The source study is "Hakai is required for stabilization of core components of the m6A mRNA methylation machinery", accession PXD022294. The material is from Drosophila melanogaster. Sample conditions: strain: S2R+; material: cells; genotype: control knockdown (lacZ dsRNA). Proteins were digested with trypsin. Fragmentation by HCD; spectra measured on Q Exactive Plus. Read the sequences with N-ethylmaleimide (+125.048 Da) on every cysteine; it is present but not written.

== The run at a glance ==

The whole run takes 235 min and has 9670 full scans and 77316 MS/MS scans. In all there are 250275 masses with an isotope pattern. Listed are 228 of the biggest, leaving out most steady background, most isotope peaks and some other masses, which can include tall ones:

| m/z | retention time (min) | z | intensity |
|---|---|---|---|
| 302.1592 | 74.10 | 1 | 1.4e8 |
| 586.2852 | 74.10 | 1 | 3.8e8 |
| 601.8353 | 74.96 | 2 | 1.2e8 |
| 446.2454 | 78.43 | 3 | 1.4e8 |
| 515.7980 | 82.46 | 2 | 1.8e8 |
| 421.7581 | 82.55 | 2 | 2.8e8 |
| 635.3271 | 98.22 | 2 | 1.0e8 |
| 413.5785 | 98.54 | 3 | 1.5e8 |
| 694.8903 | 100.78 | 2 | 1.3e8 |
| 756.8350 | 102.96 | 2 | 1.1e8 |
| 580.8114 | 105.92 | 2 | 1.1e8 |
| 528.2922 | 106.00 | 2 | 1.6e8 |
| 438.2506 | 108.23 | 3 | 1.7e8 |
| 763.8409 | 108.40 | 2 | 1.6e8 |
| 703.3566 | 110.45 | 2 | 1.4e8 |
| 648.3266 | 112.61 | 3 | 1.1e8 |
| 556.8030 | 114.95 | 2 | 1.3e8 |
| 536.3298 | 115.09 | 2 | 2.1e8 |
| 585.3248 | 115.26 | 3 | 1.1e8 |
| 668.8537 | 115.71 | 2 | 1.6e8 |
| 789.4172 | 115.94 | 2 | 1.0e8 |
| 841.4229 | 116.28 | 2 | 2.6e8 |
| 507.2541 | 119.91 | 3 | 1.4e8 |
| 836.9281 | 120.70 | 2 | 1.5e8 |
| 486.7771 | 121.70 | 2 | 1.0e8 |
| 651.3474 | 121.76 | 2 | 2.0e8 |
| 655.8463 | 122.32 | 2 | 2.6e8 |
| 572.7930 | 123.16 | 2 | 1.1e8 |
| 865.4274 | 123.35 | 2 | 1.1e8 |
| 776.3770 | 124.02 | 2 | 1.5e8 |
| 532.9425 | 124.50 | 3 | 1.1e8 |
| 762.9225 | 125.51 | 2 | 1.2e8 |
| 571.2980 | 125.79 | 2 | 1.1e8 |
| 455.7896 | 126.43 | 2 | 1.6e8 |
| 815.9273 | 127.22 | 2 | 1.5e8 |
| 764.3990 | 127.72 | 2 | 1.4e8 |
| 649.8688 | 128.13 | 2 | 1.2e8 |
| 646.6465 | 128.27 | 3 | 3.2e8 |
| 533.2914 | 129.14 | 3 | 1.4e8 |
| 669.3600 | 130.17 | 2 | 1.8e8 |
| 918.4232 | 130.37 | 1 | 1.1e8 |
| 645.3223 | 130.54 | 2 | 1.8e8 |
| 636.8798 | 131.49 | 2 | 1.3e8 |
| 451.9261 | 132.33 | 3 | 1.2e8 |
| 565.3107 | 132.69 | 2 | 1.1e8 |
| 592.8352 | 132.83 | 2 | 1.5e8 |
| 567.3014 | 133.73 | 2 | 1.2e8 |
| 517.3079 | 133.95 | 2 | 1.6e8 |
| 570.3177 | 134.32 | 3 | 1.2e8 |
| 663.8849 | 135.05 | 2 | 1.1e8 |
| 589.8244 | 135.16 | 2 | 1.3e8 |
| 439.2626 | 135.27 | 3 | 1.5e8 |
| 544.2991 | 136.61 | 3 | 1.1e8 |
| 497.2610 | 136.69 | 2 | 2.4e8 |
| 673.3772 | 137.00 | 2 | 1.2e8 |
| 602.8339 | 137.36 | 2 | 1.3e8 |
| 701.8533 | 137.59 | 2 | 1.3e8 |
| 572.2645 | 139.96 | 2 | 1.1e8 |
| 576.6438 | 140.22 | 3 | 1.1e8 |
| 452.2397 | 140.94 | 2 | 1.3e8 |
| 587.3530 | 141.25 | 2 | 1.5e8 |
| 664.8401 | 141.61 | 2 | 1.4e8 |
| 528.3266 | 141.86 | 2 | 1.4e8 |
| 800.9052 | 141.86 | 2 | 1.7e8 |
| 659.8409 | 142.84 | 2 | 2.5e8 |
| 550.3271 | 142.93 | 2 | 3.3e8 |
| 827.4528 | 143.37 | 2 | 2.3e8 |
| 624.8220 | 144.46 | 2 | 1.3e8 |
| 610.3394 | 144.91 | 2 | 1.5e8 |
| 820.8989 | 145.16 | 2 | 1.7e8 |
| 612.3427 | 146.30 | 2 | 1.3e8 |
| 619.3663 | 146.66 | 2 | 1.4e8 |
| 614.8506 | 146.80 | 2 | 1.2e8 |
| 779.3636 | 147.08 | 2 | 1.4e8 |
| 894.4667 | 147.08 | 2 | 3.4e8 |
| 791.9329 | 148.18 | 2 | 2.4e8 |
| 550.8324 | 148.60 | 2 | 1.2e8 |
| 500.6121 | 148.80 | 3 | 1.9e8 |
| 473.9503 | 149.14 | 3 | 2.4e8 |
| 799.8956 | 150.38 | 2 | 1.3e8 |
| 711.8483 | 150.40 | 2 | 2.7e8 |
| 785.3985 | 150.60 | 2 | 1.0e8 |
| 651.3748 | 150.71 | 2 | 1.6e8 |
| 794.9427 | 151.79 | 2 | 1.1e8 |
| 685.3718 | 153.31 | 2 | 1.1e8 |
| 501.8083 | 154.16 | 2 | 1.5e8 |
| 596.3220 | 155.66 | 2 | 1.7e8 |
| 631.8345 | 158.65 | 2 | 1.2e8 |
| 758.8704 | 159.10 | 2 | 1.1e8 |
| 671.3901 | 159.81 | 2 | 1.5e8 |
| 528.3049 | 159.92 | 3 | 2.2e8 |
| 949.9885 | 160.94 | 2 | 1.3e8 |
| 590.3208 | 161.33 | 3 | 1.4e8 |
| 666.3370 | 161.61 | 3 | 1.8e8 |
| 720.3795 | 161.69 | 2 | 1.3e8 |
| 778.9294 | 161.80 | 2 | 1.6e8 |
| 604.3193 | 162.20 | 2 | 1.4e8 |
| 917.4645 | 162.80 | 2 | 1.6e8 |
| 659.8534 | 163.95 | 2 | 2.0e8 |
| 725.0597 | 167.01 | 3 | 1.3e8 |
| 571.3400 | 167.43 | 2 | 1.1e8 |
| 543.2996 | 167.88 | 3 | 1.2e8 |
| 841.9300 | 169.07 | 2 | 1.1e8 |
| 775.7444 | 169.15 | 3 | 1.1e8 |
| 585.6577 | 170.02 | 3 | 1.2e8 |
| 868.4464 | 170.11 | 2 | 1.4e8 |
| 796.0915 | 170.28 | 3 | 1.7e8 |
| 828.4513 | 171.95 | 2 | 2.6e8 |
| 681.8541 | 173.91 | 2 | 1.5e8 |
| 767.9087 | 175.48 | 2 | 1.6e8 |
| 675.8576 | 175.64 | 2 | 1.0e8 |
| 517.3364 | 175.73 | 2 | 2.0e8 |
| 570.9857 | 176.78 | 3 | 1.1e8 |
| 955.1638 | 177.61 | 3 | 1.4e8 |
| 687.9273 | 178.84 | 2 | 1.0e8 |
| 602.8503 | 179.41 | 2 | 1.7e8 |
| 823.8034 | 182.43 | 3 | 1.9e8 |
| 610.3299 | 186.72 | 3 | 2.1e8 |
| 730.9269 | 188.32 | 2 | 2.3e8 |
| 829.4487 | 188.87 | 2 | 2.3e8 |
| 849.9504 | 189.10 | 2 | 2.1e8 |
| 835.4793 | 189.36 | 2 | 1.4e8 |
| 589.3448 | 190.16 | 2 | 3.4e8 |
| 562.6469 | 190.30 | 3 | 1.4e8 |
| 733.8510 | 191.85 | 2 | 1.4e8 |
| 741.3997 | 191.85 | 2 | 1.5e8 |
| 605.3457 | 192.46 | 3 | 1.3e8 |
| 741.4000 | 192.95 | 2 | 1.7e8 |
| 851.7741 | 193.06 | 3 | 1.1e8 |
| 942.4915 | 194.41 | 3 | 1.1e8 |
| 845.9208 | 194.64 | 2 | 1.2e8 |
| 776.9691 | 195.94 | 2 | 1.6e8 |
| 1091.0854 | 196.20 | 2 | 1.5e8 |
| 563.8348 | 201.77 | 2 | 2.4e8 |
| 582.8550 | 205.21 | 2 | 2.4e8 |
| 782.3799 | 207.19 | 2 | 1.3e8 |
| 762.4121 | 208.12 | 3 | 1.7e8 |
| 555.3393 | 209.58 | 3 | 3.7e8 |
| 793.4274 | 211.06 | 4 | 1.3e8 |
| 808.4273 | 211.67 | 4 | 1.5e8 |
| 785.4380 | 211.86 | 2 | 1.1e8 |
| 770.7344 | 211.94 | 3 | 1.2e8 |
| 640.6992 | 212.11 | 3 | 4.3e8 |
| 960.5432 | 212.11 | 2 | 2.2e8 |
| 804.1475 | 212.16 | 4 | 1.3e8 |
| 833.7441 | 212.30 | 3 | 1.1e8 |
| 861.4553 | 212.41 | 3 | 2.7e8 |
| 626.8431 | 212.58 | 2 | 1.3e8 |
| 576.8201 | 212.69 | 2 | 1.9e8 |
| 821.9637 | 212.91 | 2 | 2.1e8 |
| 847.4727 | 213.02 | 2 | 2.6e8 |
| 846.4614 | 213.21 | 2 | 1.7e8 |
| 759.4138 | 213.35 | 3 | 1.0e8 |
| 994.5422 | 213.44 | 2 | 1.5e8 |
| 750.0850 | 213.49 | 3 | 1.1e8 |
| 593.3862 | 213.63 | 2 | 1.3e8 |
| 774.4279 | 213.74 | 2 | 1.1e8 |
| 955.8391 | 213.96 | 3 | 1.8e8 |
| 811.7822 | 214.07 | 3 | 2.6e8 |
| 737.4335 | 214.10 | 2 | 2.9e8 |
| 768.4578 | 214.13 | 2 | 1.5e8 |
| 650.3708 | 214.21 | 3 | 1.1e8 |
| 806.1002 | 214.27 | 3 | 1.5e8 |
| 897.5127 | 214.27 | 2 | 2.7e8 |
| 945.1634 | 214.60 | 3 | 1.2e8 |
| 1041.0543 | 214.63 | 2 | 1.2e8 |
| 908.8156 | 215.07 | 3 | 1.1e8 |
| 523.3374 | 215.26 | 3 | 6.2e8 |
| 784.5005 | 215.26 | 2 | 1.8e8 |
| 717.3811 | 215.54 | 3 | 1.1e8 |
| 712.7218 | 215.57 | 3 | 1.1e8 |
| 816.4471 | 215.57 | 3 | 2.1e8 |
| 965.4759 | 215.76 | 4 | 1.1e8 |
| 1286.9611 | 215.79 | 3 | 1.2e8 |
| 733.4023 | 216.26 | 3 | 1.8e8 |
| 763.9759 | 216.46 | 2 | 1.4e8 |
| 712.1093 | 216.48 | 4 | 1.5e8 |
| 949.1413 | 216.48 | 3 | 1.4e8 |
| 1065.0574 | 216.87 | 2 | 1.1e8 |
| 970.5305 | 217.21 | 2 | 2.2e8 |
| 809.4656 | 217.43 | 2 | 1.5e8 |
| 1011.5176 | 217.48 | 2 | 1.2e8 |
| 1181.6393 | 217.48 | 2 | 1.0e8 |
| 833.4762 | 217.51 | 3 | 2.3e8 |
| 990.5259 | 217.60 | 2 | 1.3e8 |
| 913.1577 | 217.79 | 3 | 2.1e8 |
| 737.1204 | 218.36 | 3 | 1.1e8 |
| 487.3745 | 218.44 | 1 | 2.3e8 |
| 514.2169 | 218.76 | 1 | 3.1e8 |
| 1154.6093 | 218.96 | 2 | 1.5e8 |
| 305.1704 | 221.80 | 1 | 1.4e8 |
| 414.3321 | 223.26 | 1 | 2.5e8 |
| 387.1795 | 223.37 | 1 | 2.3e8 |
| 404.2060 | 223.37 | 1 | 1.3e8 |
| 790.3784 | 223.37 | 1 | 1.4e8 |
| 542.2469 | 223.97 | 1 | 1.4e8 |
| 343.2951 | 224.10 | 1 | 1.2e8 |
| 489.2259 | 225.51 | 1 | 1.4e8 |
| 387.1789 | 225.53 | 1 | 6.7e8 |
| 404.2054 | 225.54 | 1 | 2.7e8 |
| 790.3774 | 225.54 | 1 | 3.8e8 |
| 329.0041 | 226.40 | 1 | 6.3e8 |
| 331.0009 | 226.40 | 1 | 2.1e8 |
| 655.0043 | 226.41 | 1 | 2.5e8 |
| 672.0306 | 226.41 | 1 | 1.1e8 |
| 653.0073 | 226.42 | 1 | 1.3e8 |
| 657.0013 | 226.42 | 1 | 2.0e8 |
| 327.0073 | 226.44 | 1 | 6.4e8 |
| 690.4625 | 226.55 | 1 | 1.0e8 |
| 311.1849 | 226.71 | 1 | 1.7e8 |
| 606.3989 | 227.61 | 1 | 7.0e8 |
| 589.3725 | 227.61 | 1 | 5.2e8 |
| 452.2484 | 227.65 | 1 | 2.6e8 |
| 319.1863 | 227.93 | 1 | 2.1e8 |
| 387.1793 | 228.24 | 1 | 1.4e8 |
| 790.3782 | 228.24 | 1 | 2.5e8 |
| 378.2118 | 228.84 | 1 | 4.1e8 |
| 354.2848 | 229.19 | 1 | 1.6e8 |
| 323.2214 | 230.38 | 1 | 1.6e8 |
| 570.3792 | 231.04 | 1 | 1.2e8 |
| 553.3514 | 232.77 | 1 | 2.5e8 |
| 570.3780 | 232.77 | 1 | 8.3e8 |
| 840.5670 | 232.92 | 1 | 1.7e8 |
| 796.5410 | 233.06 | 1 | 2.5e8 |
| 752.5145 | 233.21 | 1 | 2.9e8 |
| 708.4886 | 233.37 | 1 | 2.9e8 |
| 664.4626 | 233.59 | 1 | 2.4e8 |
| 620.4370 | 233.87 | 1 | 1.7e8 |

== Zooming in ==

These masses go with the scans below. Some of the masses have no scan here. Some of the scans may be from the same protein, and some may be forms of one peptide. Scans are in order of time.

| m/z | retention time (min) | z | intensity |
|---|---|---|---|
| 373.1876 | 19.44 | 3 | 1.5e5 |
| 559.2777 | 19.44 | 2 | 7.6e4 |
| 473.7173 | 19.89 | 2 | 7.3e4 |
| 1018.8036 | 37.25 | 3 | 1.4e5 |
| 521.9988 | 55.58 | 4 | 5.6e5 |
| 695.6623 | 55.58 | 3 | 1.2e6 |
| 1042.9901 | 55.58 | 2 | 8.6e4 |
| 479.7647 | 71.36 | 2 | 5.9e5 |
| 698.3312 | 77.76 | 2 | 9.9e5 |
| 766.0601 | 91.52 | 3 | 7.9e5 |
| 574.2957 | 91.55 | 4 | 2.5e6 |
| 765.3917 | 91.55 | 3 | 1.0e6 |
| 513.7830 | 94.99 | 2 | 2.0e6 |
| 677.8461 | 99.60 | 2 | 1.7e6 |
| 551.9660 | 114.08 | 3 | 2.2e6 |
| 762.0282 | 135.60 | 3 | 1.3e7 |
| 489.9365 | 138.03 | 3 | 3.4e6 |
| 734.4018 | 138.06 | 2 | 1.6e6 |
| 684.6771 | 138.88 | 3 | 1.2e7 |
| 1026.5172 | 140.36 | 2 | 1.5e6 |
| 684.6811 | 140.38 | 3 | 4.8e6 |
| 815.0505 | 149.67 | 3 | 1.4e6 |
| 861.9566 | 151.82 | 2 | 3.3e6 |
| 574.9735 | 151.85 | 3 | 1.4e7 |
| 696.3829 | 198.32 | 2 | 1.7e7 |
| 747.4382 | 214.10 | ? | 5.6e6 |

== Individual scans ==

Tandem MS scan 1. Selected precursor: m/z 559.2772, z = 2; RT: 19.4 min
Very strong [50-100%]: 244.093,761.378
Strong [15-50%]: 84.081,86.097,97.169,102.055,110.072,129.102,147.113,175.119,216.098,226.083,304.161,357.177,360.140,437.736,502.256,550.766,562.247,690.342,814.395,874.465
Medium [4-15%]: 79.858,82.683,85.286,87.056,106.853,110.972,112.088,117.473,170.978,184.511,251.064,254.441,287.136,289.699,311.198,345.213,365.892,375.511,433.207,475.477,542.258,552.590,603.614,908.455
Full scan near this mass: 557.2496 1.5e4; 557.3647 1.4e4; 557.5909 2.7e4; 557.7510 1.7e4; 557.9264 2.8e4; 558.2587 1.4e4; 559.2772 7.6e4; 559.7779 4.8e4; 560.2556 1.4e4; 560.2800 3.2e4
Leading candidate: NEIAKEEER (99%)
Source protein: peptidylprolyl isomerase (Moca-cyp, Q8IGV4)
Interpreted peaks:
| m/z | ion |
|---|---|
| 84.081 | imm. K-NH3 |
| 86.097 | imm. L/I |
| 87.056 | a1+ |
| 102.055 | imm. E |
| 112.088 | imm. R-NH3 |
| 175.119 | y1+ |
| 216.098 | a2+ |
| 226.083 | b2-H2O+ |
| 244.093 | b2+ |
| 287.136 | y2-NH3+ |
| 304.161 | y2+ |
| 357.177 | b3+ |
| 433.207 | y3+ |
| 437.736 | y7++ |
| 502.256 | y8++ |
| 550.766 | parent-NH3++ |
| 562.247 | y4+ |
| 690.342 | y5+ |
| 761.378 | y6+ |
| 814.395 | b7+ |
| 874.465 | y7+ |

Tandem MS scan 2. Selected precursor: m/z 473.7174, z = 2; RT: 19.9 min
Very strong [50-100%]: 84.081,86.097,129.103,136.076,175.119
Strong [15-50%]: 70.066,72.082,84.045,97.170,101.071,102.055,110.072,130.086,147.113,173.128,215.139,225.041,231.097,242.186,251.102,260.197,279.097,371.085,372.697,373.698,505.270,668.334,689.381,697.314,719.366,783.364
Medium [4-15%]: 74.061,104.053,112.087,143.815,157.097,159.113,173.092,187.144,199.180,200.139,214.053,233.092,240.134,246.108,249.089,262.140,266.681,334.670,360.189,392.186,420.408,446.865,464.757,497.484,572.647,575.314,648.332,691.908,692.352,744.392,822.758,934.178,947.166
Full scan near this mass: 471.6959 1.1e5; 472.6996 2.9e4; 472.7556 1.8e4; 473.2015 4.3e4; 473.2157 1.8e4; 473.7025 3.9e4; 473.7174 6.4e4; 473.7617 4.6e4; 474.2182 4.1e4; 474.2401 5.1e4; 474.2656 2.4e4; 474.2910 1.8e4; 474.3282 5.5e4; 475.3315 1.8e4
Leading candidate: YDYSDRK (65%)
Source protein: Histone acetyltransferase MOF (mof, O02193), if the peptide is right
Interpreted peaks:
| m/z | ion |
|---|---|
| 84.081 | imm. K-NH3 |
| 112.087 | imm. R-NH3 |
| 129.103 | y1-H2O+ |
| 130.086 | y1-NH3+ |
| 136.076 | imm. Y |
| 147.113 | y1+ |
| 251.102 | a2+ |
| 279.097 | b2+ |
| 334.670 | y5++ |
| 392.186 | y6++ |
| 505.270 | y4+ |
| 668.334 | y5+ |
| 783.364 | y6+ |

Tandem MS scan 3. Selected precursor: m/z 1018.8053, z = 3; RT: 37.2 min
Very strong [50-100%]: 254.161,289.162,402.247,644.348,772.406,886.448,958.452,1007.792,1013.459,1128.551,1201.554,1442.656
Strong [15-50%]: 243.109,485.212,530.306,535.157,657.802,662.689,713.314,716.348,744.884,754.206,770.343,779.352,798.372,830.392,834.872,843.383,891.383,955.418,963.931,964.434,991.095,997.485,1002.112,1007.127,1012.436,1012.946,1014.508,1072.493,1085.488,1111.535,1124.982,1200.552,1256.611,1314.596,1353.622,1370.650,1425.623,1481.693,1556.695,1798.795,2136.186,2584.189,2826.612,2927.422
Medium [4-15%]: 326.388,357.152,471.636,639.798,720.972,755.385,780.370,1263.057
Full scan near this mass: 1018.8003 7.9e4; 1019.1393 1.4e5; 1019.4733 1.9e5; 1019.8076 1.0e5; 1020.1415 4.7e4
Leading candidate: RPGQNYNQNQNQNQNQNQNQNQLNR (99%)
Source protein: peptidylprolyl isomerase (Moca-cyp, Q8IGV4)
Interpreted peaks:
| m/z | ion |
|---|---|
| 243.109 | internal QN |
| 254.161 | b2+ |
| 289.162 | y2+ |
| 357.152 | internal NQN |
| 402.247 | y3+ |
| 485.212 | internal NQNQ |
| 530.306 | y4+ |
| 644.348 | y5+ |
| 657.802 | b11++ |
| 713.314 | b12-NH3++ |
| 716.348 | b6+ |
| 755.385 | y6-NH3+ |
| 770.343 | b13-NH3++ |
| 772.406 | y6+ |
| 798.372 | y13-NH3++ |
| 830.392 | b7+ |
| 886.448 | y7+ |
| 891.383 | b15-NH3++ |
| 955.418 | b16-NH3++ |
| 958.452 | b8+ |
| 963.931 | b16++ |
| 964.434 | b16++ iso1 |
| 997.485 | y8-NH3+ |
| 1012.436 | b17-NH3++ |
| 1012.946 | b17-NH3++ iso1 |
| 1014.508 | y8+ |
| 1072.493 | b9+ |
| 1111.535 | y9-NH3+ |
| 1128.551 | y9+ |
| 1200.552 | b10+ |
| 1256.611 | y10+ |
| 1263.057 | b21++ |
| 1314.596 | b11+ |
| 1353.622 | y11-NH3+ |
| 1370.650 | y11+ |
| 1425.623 | b12-NH3+ |
| 1442.656 | b12+ |
| 1481.693 | y12-NH3+ |
| 1556.695 | b13+ |
| 1798.795 | b15+ |

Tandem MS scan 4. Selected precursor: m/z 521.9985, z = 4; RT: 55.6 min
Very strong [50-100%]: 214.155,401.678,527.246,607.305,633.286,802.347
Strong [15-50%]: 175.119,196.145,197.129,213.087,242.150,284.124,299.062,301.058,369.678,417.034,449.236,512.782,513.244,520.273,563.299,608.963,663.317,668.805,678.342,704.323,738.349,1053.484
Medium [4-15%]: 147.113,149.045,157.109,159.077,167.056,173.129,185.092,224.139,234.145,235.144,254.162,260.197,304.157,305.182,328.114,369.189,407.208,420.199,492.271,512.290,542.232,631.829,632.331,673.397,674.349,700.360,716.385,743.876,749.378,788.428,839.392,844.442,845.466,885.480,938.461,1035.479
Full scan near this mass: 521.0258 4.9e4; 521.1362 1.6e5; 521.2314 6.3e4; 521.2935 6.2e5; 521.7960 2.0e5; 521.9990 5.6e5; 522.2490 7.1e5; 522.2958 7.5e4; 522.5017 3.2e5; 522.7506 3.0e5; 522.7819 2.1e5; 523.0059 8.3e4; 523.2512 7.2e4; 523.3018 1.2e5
Leading candidate: KLHEEDSVDPDAAASAGSASK (99%)
Source protein: peptidylprolyl isomerase (Moca-cyp, Q8IGV4)
Interpreted peaks:
| m/z | ion |
|---|---|
| 147.113 | y1+ |
| 234.145 | y2+ |
| 284.124 | internal PDA |
| 304.157 | y7++ |
| 305.182 | y3+ |
| 328.114 | internal DPD |
| 420.199 | b7++ |
| 449.236 | y5+ |
| 520.273 | y6+ |
| 527.246 | b9++ |
| 607.305 | y7+ |
| 633.286 | b11++ |
| 668.805 | b12++ |
| 678.342 | y8+ |
| 704.323 | b13++ |
| 749.378 | y9+ |
| 839.392 | b7+ |
| 938.461 | b8+ |
| 1035.479 | b9-H2O+ |
| 1053.484 | b9+ |

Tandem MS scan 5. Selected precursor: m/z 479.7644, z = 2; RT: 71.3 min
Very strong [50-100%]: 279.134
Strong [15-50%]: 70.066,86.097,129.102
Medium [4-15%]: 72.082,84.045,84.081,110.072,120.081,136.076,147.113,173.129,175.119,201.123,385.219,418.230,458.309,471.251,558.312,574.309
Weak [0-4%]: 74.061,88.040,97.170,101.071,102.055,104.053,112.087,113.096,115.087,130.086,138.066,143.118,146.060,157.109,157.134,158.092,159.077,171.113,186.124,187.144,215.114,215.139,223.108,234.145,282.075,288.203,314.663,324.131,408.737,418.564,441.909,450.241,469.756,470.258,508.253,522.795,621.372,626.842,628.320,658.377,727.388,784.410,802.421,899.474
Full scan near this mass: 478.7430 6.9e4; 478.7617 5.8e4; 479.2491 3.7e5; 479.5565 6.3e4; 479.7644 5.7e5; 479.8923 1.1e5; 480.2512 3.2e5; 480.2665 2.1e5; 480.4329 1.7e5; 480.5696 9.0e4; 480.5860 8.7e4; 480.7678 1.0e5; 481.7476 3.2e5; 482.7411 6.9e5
Leading candidate: RLDGWVGR (99%)
Source protein: Histone acetyltransferase MOF (mof, O02193)
Interpreted peaks:
| m/z | ion |
|---|---|
| 72.082 | imm. V |
| 86.097 | imm. L/I |
| 88.040 | imm. D |
| 112.087 | imm. R-NH3 |
| 157.109 | y1-H2O+ |
| 158.092 | y1-NH3+ |
| 175.119 | y1+ |
| 215.114 | y2-NH3+ |
| 314.663 | b5++ |
| 385.219 | b3+ |
| 471.251 | parent-NH3++ |
| 574.309 | y5+ |
| 628.320 | b5+ |
| 727.388 | b6+ |
| 784.410 | b7+ |
| 802.421 | y7+ |

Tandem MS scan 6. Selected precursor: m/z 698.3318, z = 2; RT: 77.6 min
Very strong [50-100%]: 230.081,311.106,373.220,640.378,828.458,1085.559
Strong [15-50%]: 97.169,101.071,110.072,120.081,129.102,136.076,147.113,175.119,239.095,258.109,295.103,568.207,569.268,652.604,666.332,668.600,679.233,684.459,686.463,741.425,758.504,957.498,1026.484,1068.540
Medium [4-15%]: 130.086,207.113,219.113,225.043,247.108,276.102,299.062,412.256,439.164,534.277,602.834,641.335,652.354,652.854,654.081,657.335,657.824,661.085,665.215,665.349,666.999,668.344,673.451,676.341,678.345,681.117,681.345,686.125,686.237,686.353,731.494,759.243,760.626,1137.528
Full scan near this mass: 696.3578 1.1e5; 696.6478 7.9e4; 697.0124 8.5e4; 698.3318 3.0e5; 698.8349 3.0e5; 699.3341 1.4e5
Leading candidate: YM(ox)QESTPGLPTR (99%)
Source protein: Histone acetyltransferase MOF (mof, O02193)
Interpreted peaks:
| m/z | ion |
|---|---|
| 101.071 | imm. Q |
| 136.076 | imm. Y |
| 175.119 | y1+ |
| 247.108 | b2-CH4SO+ |
| 311.106 | b2+ |
| 373.220 | y3+ |
| 439.164 | b3+ |
| 534.277 | y10-H2O++ |
| 568.207 | b4+ |
| 640.378 | y6+ |
| 666.332 | parent-CH4SO++ |
| 741.425 | y7+ |
| 828.458 | y8+ |
| 957.498 | y9+ |
| 1068.540 | y10-NH3+ |
| 1085.559 | y10+ |

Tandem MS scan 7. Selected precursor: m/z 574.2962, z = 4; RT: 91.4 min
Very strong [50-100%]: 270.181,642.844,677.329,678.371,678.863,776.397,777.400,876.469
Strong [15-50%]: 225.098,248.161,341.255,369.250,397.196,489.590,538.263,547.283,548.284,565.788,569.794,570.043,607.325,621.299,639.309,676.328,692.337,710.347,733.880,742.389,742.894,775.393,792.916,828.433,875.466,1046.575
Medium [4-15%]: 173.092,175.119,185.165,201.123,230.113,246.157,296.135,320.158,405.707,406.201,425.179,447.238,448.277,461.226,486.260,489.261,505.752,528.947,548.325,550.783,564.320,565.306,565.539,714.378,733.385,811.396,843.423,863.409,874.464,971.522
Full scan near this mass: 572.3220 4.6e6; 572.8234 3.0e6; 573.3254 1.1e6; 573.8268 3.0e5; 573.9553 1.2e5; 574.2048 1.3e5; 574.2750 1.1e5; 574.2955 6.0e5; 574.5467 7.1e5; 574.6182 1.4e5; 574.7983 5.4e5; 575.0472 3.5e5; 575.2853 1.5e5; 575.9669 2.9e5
Leading candidate: SHAELTATQAALEKEHESITK (99%)
Source protein: Histone acetyltransferase MOF (mof, O02193)
Interpreted peaks:
| m/z | ion |
|---|---|
| 173.092 | internal TA |
| 201.123 | internal SI |
| 225.098 | b2+ |
| 230.113 | internal TQ |
| 248.161 | y2+ |
| 296.135 | b3+ |
| 320.158 | b6++ |
| 397.196 | b8-H2O++ |
| 406.201 | b8++ |
| 425.179 | b4+ |
| 448.277 | y4+ |
| 461.226 | b9-H2O++ |
| 486.260 | y8++ |
| 505.752 | b10++ |
| 528.947 | y14+++ |
| 538.263 | b5+ |
| 550.783 | y9++ |
| 569.794 | parent-H2O++++ |
| 570.043 | parent-NH3++++ |
| 607.325 | y10++ |
| 621.299 | b6-H2O+ |
| 639.309 | b6+ |
| 642.844 | y11++ |
| 692.337 | b7-H2O+ |
| 710.347 | b7+ |
| 714.378 | y6+ |
| 733.385 | y13-H2O++ |
| 733.880 | y13-NH3++ |
| 742.389 | y13++ |
| 742.894 | y13++ iso1 |
| 792.916 | y14++ |
| 811.396 | b8+ |
| 828.433 | y15++ |
| 843.423 | y7+ |
| 971.522 | y8+ |

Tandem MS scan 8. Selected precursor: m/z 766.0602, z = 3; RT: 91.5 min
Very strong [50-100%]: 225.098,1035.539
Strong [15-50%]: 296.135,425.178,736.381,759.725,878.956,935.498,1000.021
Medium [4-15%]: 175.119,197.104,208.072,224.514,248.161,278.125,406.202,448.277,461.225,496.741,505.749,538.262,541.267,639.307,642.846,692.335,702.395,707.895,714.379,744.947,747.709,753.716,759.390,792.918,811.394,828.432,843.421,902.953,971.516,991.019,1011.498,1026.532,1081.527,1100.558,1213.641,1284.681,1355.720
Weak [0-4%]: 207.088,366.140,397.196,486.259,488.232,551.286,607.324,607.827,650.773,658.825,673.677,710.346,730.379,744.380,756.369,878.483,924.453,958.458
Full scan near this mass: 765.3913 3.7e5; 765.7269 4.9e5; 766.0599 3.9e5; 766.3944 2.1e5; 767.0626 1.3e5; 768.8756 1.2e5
Leading candidate: SHAELTATQAALEKEHESITK as its M+2 isotope (99%)
Source protein: Histone acetyltransferase MOF (mof, O02193)
Interpreted peaks:
| m/z | ion |
|---|---|
| 197.104 | a2+ |
| 207.088 | b2-H2O+ |
| 225.098 | b2+ |
| 248.161 | y2+ |
| 278.125 | b3-H2O+ |
| 296.135 | b3+ |
| 397.196 | b8-H2O++ |
| 406.202 | b8++ |
| 425.178 | b4+ |
| 448.277 | y4+ |
| 461.225 | b9-H2O++ |
| 486.259 | y8++ |
| 496.741 | b10-H2O++ |
| 505.749 | b10++ |
| 538.262 | b5+ |
| 541.267 | b11++ |
| 607.324 | y10++ |
| 607.827 | y10++ iso1 |
| 639.307 | b6+ |
| 642.846 | y11++ |
| 692.335 | b7-H2O+ |
| 710.346 | b7+ |
| 714.379 | y6+ |
| 736.381 | y20+++ |
| 759.390 | parent-H2O+++ |
| 759.725 | parent-H2O+++ iso1 |
| 792.918 | y14++ |
| 811.394 | b8+ |
| 828.432 | y15++ |
| 843.421 | y7+ |
| 878.956 | y16++ |
| 935.498 | y17++ |
| 958.458 | b18-H2O++ |
| 971.516 | y8+ |
| 991.019 | y18-H2O++ |
| 1000.021 | y18++ |
| 1026.532 | y19-H2O++ |
| 1035.539 | y19++ |
| 1081.527 | b11+ |
| 1100.558 | y9+ |
| 1213.641 | y10+ |
| 1284.681 | y11+ |
| 1355.720 | y12+ |

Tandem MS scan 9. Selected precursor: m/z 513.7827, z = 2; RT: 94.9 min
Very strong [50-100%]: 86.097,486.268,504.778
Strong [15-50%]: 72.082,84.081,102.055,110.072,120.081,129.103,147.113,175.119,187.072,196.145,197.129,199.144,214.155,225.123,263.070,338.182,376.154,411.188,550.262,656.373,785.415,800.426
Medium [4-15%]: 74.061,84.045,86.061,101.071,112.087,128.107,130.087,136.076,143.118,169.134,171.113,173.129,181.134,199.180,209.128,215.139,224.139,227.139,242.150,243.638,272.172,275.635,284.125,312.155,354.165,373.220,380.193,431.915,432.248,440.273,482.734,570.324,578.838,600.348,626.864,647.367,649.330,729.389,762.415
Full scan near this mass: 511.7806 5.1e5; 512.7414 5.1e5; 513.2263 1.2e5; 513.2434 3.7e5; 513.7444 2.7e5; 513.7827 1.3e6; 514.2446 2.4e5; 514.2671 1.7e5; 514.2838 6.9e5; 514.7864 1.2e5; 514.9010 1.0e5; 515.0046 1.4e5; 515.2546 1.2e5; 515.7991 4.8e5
Leading candidate: QLEGLPVDR (99%)
Source protein: peptidylprolyl isomerase (Moca-cyp, Q8IGV4)
Interpreted peaks:
| m/z | ion |
|---|---|
| 72.082 | imm. V |
| 84.045 | imm. E-H2O |
| 86.097 | imm. L/I |
| 101.071 | a1+ |
| 102.055 | imm. E |
| 112.087 | imm. R-NH3 |
| 143.118 | internal GL-CO |
| 169.134 | internal PV-CO |
| 171.113 | internal GL |
| 175.119 | y1+ |
| 187.072 | internal EG |
| 197.129 | internal PV |
| 214.155 | a2+ |
| 224.139 | b2-H2O+ |
| 225.123 | b2-NH3+ |
| 242.150 | b2+ |
| 243.638 | y4++ |
| 312.155 | internal PVD |
| 354.165 | b3-NH3+ |
| 411.188 | b4-NH3+ |
| 486.268 | y4+ |
| 504.778 | parent-H2O++ |
| 656.373 | y6+ |
| 785.415 | y7+ |
Probably mixed in: M(ox)DLVPDYR, charge 2, m/z 512.74; its peaks: b2+ 263.070, y2+ 338.182, b3+ 376.154, y4+ 550.262, y5+ 649.330, y6+ 762.415

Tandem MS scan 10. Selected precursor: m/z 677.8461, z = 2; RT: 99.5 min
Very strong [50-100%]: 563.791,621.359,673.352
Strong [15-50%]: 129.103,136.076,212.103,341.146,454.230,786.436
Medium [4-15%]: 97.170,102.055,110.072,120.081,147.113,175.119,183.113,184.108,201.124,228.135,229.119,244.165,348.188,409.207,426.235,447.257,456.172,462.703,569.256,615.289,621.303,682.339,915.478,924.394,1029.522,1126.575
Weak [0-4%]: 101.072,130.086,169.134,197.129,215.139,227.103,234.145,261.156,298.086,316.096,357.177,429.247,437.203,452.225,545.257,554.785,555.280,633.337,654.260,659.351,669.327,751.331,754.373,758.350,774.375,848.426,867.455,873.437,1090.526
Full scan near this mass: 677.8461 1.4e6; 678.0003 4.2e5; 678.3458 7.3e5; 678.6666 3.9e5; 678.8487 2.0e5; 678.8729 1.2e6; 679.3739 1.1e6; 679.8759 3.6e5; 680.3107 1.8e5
Leading candidate: IDPNEIPEVSNK (99%)
Source protein: peptidylprolyl isomerase (Moca-cyp, Q8IGV4)
Interpreted peaks:
| m/z | ion |
|---|---|
| 102.055 | imm. E |
| 129.103 | y1-H2O+ |
| 130.086 | y1-NH3+ |
| 147.113 | y1+ |
| 184.108 | internal PN-CO |
| 201.124 | a2+ |
| 212.103 | internal PN |
| 227.103 | internal PE |
| 229.119 | b2+ |
| 261.156 | y2+ |
| 341.146 | internal PNE |
| 348.188 | y3+ |
| 357.177 | internal NEI |
| 429.247 | y4-H2O+ |
| 447.257 | y4+ |
| 454.230 | internal PNEI |
| 456.172 | internal DPNE |
| 554.785 | y10-H2O++ |
| 555.280 | y10-NH3++ |
| 563.791 | y10++ |
| 569.256 | b5+ |
| 621.303 | y11++ |
| 669.327 | parent-NH3++ |
| 673.352 | y6+ |
| 682.339 | b6+ |
| 786.436 | y7+ |
| 915.478 | y8+ |
| 1029.522 | y9+ |
| 1126.575 | y10+ |

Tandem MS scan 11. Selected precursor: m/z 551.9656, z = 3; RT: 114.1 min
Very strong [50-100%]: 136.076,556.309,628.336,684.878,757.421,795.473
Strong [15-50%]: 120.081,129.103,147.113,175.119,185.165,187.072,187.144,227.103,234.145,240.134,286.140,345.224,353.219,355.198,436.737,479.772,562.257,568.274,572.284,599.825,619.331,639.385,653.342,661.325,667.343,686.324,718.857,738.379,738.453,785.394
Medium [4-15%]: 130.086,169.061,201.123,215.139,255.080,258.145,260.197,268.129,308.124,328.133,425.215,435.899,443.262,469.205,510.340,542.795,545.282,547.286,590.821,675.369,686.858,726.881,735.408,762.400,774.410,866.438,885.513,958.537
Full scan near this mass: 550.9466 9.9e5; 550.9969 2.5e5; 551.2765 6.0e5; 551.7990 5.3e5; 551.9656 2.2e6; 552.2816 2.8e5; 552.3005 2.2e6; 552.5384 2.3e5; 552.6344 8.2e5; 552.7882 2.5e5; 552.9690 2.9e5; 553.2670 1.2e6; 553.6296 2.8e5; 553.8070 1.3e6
Leading candidate: EGVIGSPEKPLSDLGR (99%)
Source protein: Histone acetyltransferase MOF (mof, O02193)
Interpreted peaks:
| m/z | ion |
|---|---|
| 169.061 | b2-H2O+ |
| 175.119 | y1+ |
| 187.072 | b2+ |
| 258.145 | a3+ |
| 268.129 | b3-H2O+ |
| 286.140 | b3+ |
| 345.224 | y3+ |
| 355.198 | internal PEK |
| 443.262 | y8++ |
| 547.286 | y5+ |
| 556.309 | y10++ |
| 590.821 | y11-H2O++ |
| 599.825 | y11++ |
| 619.331 | y12-H2O++ |
| 628.336 | y12++ |
| 684.878 | y13++ |
| 757.421 | y7+ |
| 885.513 | y8+ |

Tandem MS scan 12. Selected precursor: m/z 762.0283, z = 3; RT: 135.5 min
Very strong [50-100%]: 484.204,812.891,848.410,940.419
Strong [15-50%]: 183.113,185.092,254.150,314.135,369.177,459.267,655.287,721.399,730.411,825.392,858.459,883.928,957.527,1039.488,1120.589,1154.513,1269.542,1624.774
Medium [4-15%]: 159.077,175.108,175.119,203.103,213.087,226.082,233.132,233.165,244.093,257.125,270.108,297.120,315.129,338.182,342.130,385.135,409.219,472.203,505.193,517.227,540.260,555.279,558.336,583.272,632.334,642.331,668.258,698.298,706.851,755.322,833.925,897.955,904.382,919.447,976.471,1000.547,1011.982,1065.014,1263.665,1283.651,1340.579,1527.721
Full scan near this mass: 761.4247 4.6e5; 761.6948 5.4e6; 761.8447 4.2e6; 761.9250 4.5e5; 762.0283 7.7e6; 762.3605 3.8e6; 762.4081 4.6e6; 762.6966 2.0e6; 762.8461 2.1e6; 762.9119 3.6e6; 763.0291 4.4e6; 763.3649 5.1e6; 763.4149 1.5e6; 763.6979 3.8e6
Leading candidate: TTENAAAPDEYYVHYVGLNR as its M+1 isotope (99%)
Source protein: Histone acetyltransferase MOF (mof, O02193)
Interpreted peaks:
| m/z | ion |
|---|---|
| 175.108 | a2+ |
| 175.119 | y1+ |
| 185.092 | b2-H2O+ |
| 203.103 | b2+ |
| 213.087 | internal PD |
| 226.082 | internal EN-H2O |
| 244.093 | internal EN |
| 257.125 | internal NAA |
| 297.120 | internal ENA-H2O |
| 314.135 | b3-H2O+ |
| 315.129 | internal ENA |
| 342.130 | internal PDE |
| 459.267 | y4+ |
| 505.193 | internal PDEY |
| 517.227 | b5+ |
| 558.336 | y5+ |
| 642.331 | y10++ |
| 668.258 | internal PDEYY |
| 706.851 | y11++ |
| 721.399 | y6+ |
| 812.891 | y13++ |
| 848.410 | y14++ |
| 858.459 | y7+ |
| 883.928 | y15++ |
| 919.447 | y16++ |
| 957.527 | y8+ |
| 976.471 | y17++ |
| 1120.589 | y9+ |
| 1283.651 | y10+ |
| 1527.721 | y12+ |
| 1624.774 | y13+ |

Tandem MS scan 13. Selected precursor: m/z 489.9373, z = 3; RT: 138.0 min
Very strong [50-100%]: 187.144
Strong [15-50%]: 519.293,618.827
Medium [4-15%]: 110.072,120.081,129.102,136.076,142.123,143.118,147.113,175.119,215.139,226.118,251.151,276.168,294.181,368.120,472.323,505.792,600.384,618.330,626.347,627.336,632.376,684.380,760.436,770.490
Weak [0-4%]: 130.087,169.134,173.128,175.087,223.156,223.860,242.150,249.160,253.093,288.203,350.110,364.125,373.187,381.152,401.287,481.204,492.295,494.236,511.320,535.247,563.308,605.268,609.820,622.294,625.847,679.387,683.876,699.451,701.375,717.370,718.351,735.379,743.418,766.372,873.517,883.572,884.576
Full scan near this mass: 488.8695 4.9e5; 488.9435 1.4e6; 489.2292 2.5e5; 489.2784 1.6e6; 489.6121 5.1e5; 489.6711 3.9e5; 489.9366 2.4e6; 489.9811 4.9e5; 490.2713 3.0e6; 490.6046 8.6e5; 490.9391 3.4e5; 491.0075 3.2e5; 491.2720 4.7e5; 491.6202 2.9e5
Leading candidate: TIQDHLQLPQFK (99%)
Source protein: Histone acetyltransferase MOF (mof, O02193)
Interpreted peaks:
| m/z | ion |
|---|---|
| 110.072 | imm. H |
| 120.081 | imm. F |
| 129.102 | y1-H2O+ |
| 130.087 | y1-NH3+ |
| 147.113 | y1+ |
| 187.144 | a2+ |
| 215.139 | b2+ |
| 223.156 | internal HL-CO |
| 226.118 | internal PQ |
| 242.150 | internal IQ |
| 251.151 | internal HL |
| 253.093 | internal DH |
| 276.168 | y2-H2O+ |
| 294.181 | y2+ |
| 373.187 | internal PQF |
| 381.152 | internal QDH |
| 492.295 | internal HLQL |
| 494.236 | internal IQDH |
| 505.792 | y8++ |
| 519.293 | y4+ |
| 563.308 | y9++ |
| 618.330 | y10-H2O++ |
| 618.827 | y10-NH3++ |
| 627.336 | y10++ |
| 632.376 | y5+ |
| 683.876 | y11++ |
| 684.380 | y11++ iso1 |
| 760.436 | y6+ |
| 873.517 | y7+ |
Probably mixed in: TIDDHLAVQAIIR, charge 3, m/z 488.94; its peaks: y1+ 175.119, y2+ 288.203, y3+ 401.287, y4+ 472.323, y5+ 600.384, y6+ 699.451, b7+ 766.372, y7+ 770.490, y8+ 883.572

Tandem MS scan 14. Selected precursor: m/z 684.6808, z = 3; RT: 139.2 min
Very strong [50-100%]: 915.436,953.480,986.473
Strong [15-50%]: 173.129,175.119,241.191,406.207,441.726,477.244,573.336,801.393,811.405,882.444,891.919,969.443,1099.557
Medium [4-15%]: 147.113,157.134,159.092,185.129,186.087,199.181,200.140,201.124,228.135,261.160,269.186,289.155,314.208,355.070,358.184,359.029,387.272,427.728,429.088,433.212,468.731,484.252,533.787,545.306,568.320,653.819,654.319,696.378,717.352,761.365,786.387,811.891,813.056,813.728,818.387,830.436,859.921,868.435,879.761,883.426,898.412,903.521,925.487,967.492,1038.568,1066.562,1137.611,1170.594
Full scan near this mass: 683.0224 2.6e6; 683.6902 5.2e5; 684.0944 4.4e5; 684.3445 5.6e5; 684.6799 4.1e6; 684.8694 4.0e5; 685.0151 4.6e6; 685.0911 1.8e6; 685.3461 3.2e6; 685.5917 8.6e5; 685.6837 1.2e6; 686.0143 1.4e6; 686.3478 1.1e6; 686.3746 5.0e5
Leading candidate: NSRPLQDAAIANCGELVR (99%)
Source protein: peptidylprolyl isomerase (Moca-cyp, Q8IGV4)
Interpreted peaks:
| m/z | ion |
|---|---|
| 157.134 | internal AI-CO |
| 175.119 | y1+ |
| 185.129 | internal AI |
| 186.087 | internal AN |
| 358.184 | b3+ |
| 387.272 | y3+ |
| 406.207 | b7++ |
| 433.212 | b8-NH3++ |
| 441.726 | b8++ |
| 468.731 | b9-NH3++ |
| 477.244 | b9++ |
| 533.787 | b10++ |
| 568.320 | b5+ |
| 573.336 | y5+ |
| 696.378 | b6+ |
| 801.393 | y6+ |
| 811.405 | b7+ |
| 882.444 | b8+ |
| 898.412 | y7-NH3+ |
| 915.436 | y7+ |
| 925.487 | a9+ |
| 953.480 | b9+ |
| 969.443 | y8-NH3+ |
| 986.473 | y8+ |
| 1038.568 | a10+ |
| 1066.562 | b10+ |
| 1099.557 | y9+ |
| 1137.611 | b11+ |
| 1170.594 | y10+ |

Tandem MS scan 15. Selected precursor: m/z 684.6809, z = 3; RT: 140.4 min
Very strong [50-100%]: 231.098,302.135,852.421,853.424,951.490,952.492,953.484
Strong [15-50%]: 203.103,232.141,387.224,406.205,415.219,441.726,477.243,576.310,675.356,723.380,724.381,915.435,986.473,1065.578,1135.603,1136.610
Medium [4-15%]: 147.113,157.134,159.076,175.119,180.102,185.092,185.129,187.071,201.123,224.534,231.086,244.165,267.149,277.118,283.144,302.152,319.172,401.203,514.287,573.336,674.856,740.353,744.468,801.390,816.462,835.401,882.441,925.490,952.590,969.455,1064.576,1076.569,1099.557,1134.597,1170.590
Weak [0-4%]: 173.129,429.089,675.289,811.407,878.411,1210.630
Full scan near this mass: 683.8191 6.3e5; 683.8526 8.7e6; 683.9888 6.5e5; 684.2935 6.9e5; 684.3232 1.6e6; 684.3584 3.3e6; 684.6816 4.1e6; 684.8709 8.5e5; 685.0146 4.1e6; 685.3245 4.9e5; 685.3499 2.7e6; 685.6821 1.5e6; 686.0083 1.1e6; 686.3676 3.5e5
The same precursor as scan 14. The peaks in common include that scan's b9++, y1+, y5+, y6+, y7+, y8+, y9+ and y10+.
Leading candidate: NSRPLQDAAIANCGELVR (90%)
Source protein: peptidylprolyl isomerase (Moca-cyp, Q8IGV4)
Interpreted peaks:
| m/z | ion |
|---|---|
| 175.119 | y1+ |
| 401.203 | y6++ |
| 406.205 | b7++ |
| 441.726 | b8++ |
| 477.243 | b9++ |
| 573.336 | y5+ |
| 740.353 | b13++ |
| 801.390 | y6+ |
| 811.407 | b7+ |
| 882.441 | b8+ |
| 915.435 | y7+ |
| 925.490 | a9+ |
| 953.484 | b9+ |
| 969.455 | y8-NH3+ |
| 986.473 | y8+ |
| 1099.557 | y9+ |
| 1170.590 | y10+ |
Probably mixed in: TEAIVEFVASGSR, charge 2, m/z 683.35; its peaks: b2+ 231.098, b3+ 302.135, y3+ 319.172, b4+ 415.219, b5+ 514.287, y6+ 576.310, y7+ 723.380, y8+ 852.421, y9+ 951.490, y10+ 1064.576, y11+ 1135.603

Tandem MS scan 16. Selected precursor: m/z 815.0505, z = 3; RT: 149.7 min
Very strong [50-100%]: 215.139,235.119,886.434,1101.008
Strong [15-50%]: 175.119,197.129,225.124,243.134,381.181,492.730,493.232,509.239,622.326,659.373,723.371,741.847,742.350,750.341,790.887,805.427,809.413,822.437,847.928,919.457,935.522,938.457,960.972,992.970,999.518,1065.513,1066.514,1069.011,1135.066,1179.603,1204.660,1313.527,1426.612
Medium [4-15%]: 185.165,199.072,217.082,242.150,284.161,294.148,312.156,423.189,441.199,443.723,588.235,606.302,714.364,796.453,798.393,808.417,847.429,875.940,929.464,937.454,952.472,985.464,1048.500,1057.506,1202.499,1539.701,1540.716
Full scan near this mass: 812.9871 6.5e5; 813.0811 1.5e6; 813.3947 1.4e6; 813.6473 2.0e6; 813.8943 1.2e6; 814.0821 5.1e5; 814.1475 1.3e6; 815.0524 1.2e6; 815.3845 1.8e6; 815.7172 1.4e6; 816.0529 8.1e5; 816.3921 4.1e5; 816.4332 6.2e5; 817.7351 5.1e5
Leading candidate: ELSEM(ox)SGITHDDIIYTLQSM(ox)K (99%)
Source protein: Histone acetyltransferase MOF (mof, O02193)
Interpreted peaks:
| m/z | ion |
|---|---|
| 199.072 | internal SE-H2O |
| 215.139 | a2+ |
| 217.082 | internal SE |
| 225.124 | b2-H2O+ |
| 242.150 | internal LQ |
| 243.134 | b2+ |
| 294.148 | y2+ |
| 312.156 | b3-H2O+ |
| 381.181 | y3+ |
| 441.199 | b4-H2O+ |
| 443.723 | y7++ |
| 509.239 | y4+ |
| 588.235 | b5-H2O+ |
| 622.326 | y5+ |
| 659.373 | y6-CH4SO+ |
| 723.371 | y6+ |
| 790.887 | y13++ |
| 822.437 | y7-CH4SO+ |
| 847.429 | y14++ |
| 847.928 | y14++ iso1 |
| 875.940 | y15++ |
| 886.434 | y7+ |
| 919.457 | y16++ |
| 935.522 | y8-CH4SO+ |
| 960.972 | y17-CH4SO++ |
| 992.970 | y17++ |
| 999.518 | y8+ |
| 1069.011 | y19-CH4SO++ |
| 1101.008 | y19++ |
| 1313.527 | b12-H2O+ |
| 1426.612 | b13-H2O+ |
| 1539.701 | b14-H2O+ |
| 1540.716 | b14-H2O+ iso1 |

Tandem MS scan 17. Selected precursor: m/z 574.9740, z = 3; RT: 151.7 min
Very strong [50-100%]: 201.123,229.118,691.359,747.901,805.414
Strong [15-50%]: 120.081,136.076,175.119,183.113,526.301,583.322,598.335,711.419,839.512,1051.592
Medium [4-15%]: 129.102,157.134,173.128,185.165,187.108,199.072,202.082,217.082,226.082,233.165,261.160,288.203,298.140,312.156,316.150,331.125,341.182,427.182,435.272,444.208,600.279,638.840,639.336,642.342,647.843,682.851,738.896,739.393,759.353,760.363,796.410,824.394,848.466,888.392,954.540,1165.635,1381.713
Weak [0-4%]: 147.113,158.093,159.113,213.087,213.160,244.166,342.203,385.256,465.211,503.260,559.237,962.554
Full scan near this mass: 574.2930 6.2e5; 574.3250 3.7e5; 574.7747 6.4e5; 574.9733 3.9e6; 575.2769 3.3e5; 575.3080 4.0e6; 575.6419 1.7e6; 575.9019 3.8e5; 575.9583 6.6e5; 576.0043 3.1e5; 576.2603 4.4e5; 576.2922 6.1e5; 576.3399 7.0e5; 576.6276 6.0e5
Leading candidate: IDISENPDKIYFIR (99%)
Source protein: Histone acetyltransferase MOF (mof, O02193)
Interpreted peaks:
| m/z | ion |
|---|---|
| 120.081 | imm. F |
| 136.076 | imm. Y |
| 158.093 | y1-NH3+ |
| 175.119 | y1+ |
| 199.072 | internal SE-H2O |
| 201.123 | a2+ |
| 213.087 | internal PD |
| 217.082 | internal SE |
| 229.118 | b2+ |
| 233.165 | internal FI-CO |
| 261.160 | internal FI |
| 288.203 | y2+ |
| 298.140 | internal DIS-H2O |
| 316.150 | internal DIS |
| 331.125 | internal SEN |
| 341.182 | internal PDK |
| 342.203 | b3+ |
| 435.272 | y3+ |
| 444.208 | internal ISEN |
| 526.301 | y8++ |
| 583.322 | y9++ |
| 598.335 | y4+ |
| 638.840 | y10-H2O++ |
| 639.336 | y10-NH3++ |
| 647.843 | y10++ |
| 682.851 | y11-NH3++ |
| 691.359 | y11++ |
| 711.419 | y5+ |
| 738.896 | y12-H2O++ |
| 739.393 | y12-NH3++ |
| 747.901 | y12++ |
| 796.410 | y13-H2O++ |
| 805.414 | y13++ |
| 839.512 | y6+ |
| 954.540 | y7+ |
| 1051.592 | y8+ |
| 1165.635 | y9+ |
| 1381.713 | y11+ |

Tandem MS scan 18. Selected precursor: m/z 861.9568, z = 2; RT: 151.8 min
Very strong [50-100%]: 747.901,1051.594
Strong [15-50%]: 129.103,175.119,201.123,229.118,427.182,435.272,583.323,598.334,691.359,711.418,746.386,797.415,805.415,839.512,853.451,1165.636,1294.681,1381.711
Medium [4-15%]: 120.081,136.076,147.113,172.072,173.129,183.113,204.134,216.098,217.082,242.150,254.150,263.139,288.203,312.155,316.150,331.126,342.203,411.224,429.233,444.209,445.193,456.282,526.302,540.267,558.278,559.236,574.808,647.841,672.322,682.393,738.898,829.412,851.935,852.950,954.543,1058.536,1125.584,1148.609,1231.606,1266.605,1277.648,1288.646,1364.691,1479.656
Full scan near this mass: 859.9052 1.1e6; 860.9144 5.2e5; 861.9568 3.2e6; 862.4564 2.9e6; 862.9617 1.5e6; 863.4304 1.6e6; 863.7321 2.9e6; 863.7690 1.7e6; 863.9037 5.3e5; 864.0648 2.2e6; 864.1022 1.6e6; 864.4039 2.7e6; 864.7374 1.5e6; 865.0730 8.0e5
The same neutral mass as scan 17, at another charge and at about the same time. The peaks in common include that scan's y8++, y9+, y9++, y10++, y11+, y11++, y12++ and y13++.
Leading candidate: IDISENPDKIYFIR (99%)
Source protein: Histone acetyltransferase MOF (mof, O02193)
Interpreted peaks:
| m/z | ion |
|---|---|
| 120.081 | imm. F |
| 136.076 | imm. Y |
| 175.119 | y1+ |
| 201.123 | a2+ |
| 217.082 | internal SE |
| 229.118 | b2+ |
| 288.203 | y2+ |
| 316.150 | internal DIS |
| 331.126 | internal SEN |
| 342.203 | b3+ |
| 411.224 | b4-H2O+ |
| 429.233 | b4+ |
| 435.272 | y3+ |
| 444.209 | internal ISEN |
| 445.193 | internal DISE |
| 526.302 | y8++ |
| 540.267 | b5-H2O+ |
| 558.278 | b5+ |
| 574.808 | y9-NH3++ |
| 583.323 | y9++ |
| 598.334 | y4+ |
| 647.841 | y10++ |
| 672.322 | b6+ |
| 691.359 | y11++ |
| 711.418 | y5+ |
| 738.898 | y12-H2O++ |
| 747.901 | y12++ |
| 805.415 | y13++ |
| 839.512 | y6+ |
| 852.950 | parent-H2O++ |
| 853.451 | parent-NH3++ |
| 954.543 | y7+ |
| 1051.594 | y8+ |
| 1125.584 | b10+ |
| 1148.609 | y9-NH3+ |
| 1165.636 | y9+ |
| 1277.648 | y10-NH3+ |
| 1288.646 | b11+ |
| 1294.681 | y10+ |
| 1364.691 | y11-NH3+ |
| 1381.711 | y11+ |

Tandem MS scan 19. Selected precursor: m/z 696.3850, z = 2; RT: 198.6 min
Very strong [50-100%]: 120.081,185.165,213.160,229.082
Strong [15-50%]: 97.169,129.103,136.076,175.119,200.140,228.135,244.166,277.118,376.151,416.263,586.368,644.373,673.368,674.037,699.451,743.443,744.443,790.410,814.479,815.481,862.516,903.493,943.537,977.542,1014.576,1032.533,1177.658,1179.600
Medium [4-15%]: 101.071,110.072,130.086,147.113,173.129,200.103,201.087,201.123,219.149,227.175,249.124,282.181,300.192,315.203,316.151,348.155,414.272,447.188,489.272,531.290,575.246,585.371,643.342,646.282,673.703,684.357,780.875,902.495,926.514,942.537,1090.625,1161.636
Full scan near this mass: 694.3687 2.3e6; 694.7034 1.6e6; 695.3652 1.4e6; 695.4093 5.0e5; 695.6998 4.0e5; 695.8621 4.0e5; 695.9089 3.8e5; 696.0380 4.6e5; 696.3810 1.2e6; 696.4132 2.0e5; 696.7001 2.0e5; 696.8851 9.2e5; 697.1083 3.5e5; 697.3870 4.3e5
Leading candidate: IVFELFNDVAPK (99%)
Source protein: peptidylprolyl isomerase (Moca-cyp, Q8IGV4)
Interpreted peaks:
| m/z | ion |
|---|---|
| 120.081 | imm. F |
| 129.103 | y1-H2O+ |
| 130.086 | y1-NH3+ |
| 147.113 | y1+ |
| 185.165 | a2+ |
| 213.160 | b2+ |
| 244.166 | y2+ |
| 315.203 | y3+ |
| 414.272 | y4+ |
| 489.272 | b4+ |
| 643.342 | y6+ |
| 790.410 | y7+ |
| 903.493 | y8+ |
| 1032.533 | y9+ |
| 1179.600 | y10+ |
Probably mixed in: LVSLDYLGIVAAR, charge 2, m/z 695.41; its peaks: y1+ 175.119, b3+ 300.192, y4+ 416.263, y6+ 586.368, y7+ 699.451, y8+ 862.516, y9+ 977.542, y10+ 1090.625, y11+ 1177.658

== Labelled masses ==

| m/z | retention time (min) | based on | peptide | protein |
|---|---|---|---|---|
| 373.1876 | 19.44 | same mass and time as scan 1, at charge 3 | NEIAKEEER | Moca-cyp |
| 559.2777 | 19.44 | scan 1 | NEIAKEEER | Moca-cyp |
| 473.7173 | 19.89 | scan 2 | YDYSDRK (uncertain) | mof, if the peptide is right |
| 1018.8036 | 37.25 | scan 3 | RPGQNYNQNQNQNQNQNQNQNQLNR | Moca-cyp |
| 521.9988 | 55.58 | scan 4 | KLHEEDSVDPDAAASAGSASK | Moca-cyp |
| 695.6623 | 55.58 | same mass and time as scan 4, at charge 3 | KLHEEDSVDPDAAASAGSASK | Moca-cyp |
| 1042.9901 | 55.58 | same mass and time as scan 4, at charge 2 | KLHEEDSVDPDAAASAGSASK | Moca-cyp |
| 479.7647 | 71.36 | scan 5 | RLDGWVGR | mof |
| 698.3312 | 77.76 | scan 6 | YM(ox)QESTPGLPTR | mof |
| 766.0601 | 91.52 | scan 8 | SHAELTATQAALEKEHESITK as its M+2 isotope | mof |
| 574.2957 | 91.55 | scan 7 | SHAELTATQAALEKEHESITK | mof |
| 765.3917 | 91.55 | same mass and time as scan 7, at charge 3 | SHAELTATQAALEKEHESITK | mof |
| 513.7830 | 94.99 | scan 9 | QLEGLPVDR | Moca-cyp |
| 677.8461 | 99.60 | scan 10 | IDPNEIPEVSNK | Moca-cyp |
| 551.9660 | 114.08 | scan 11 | EGVIGSPEKPLSDLGR | mof |
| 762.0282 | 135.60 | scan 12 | TTENAAAPDEYYVHYVGLNR as its M+1 isotope | mof |
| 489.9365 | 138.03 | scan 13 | TIQDHLQLPQFK | mof |
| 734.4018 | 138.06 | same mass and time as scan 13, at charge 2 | TIQDHLQLPQFK | mof |
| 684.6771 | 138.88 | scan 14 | NSRPLQDAAIANCGELVR | Moca-cyp |
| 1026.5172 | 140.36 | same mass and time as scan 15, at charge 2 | NSRPLQDAAIANCGELVR | Moca-cyp |
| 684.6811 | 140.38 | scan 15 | NSRPLQDAAIANCGELVR | Moca-cyp |
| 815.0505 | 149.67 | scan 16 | ELSEM(ox)SGITHDDIIYTLQSM(ox)K | mof |
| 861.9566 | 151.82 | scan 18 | IDISENPDKIYFIR | mof |
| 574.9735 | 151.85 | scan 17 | IDISENPDKIYFIR | mof |
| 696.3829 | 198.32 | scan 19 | IVFELFNDVAPK | Moca-cyp |
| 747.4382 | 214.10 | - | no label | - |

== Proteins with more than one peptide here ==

- Scans 1, 3, 4, 9, 10, 14, 15 and 19: 7 peptides of peptidylprolyl isomerase (Moca-cyp, Q8IGV4). These scans cover residues 61-72, 190-216, 304-315, 585-609, 902-910 and 942-962 of its 1002 residues.
- Scans 5, 6, 7, 8, 11, 12, 13, 16, 17 and 18: 8 peptides of Histone acetyltransferase MOF (mof, O02193). These scans cover residues 284-295, 373-386, 402-429, 519-539, 707-722, 750-770 and 787-798 of its 827 residues. Scan 2 may belong here too.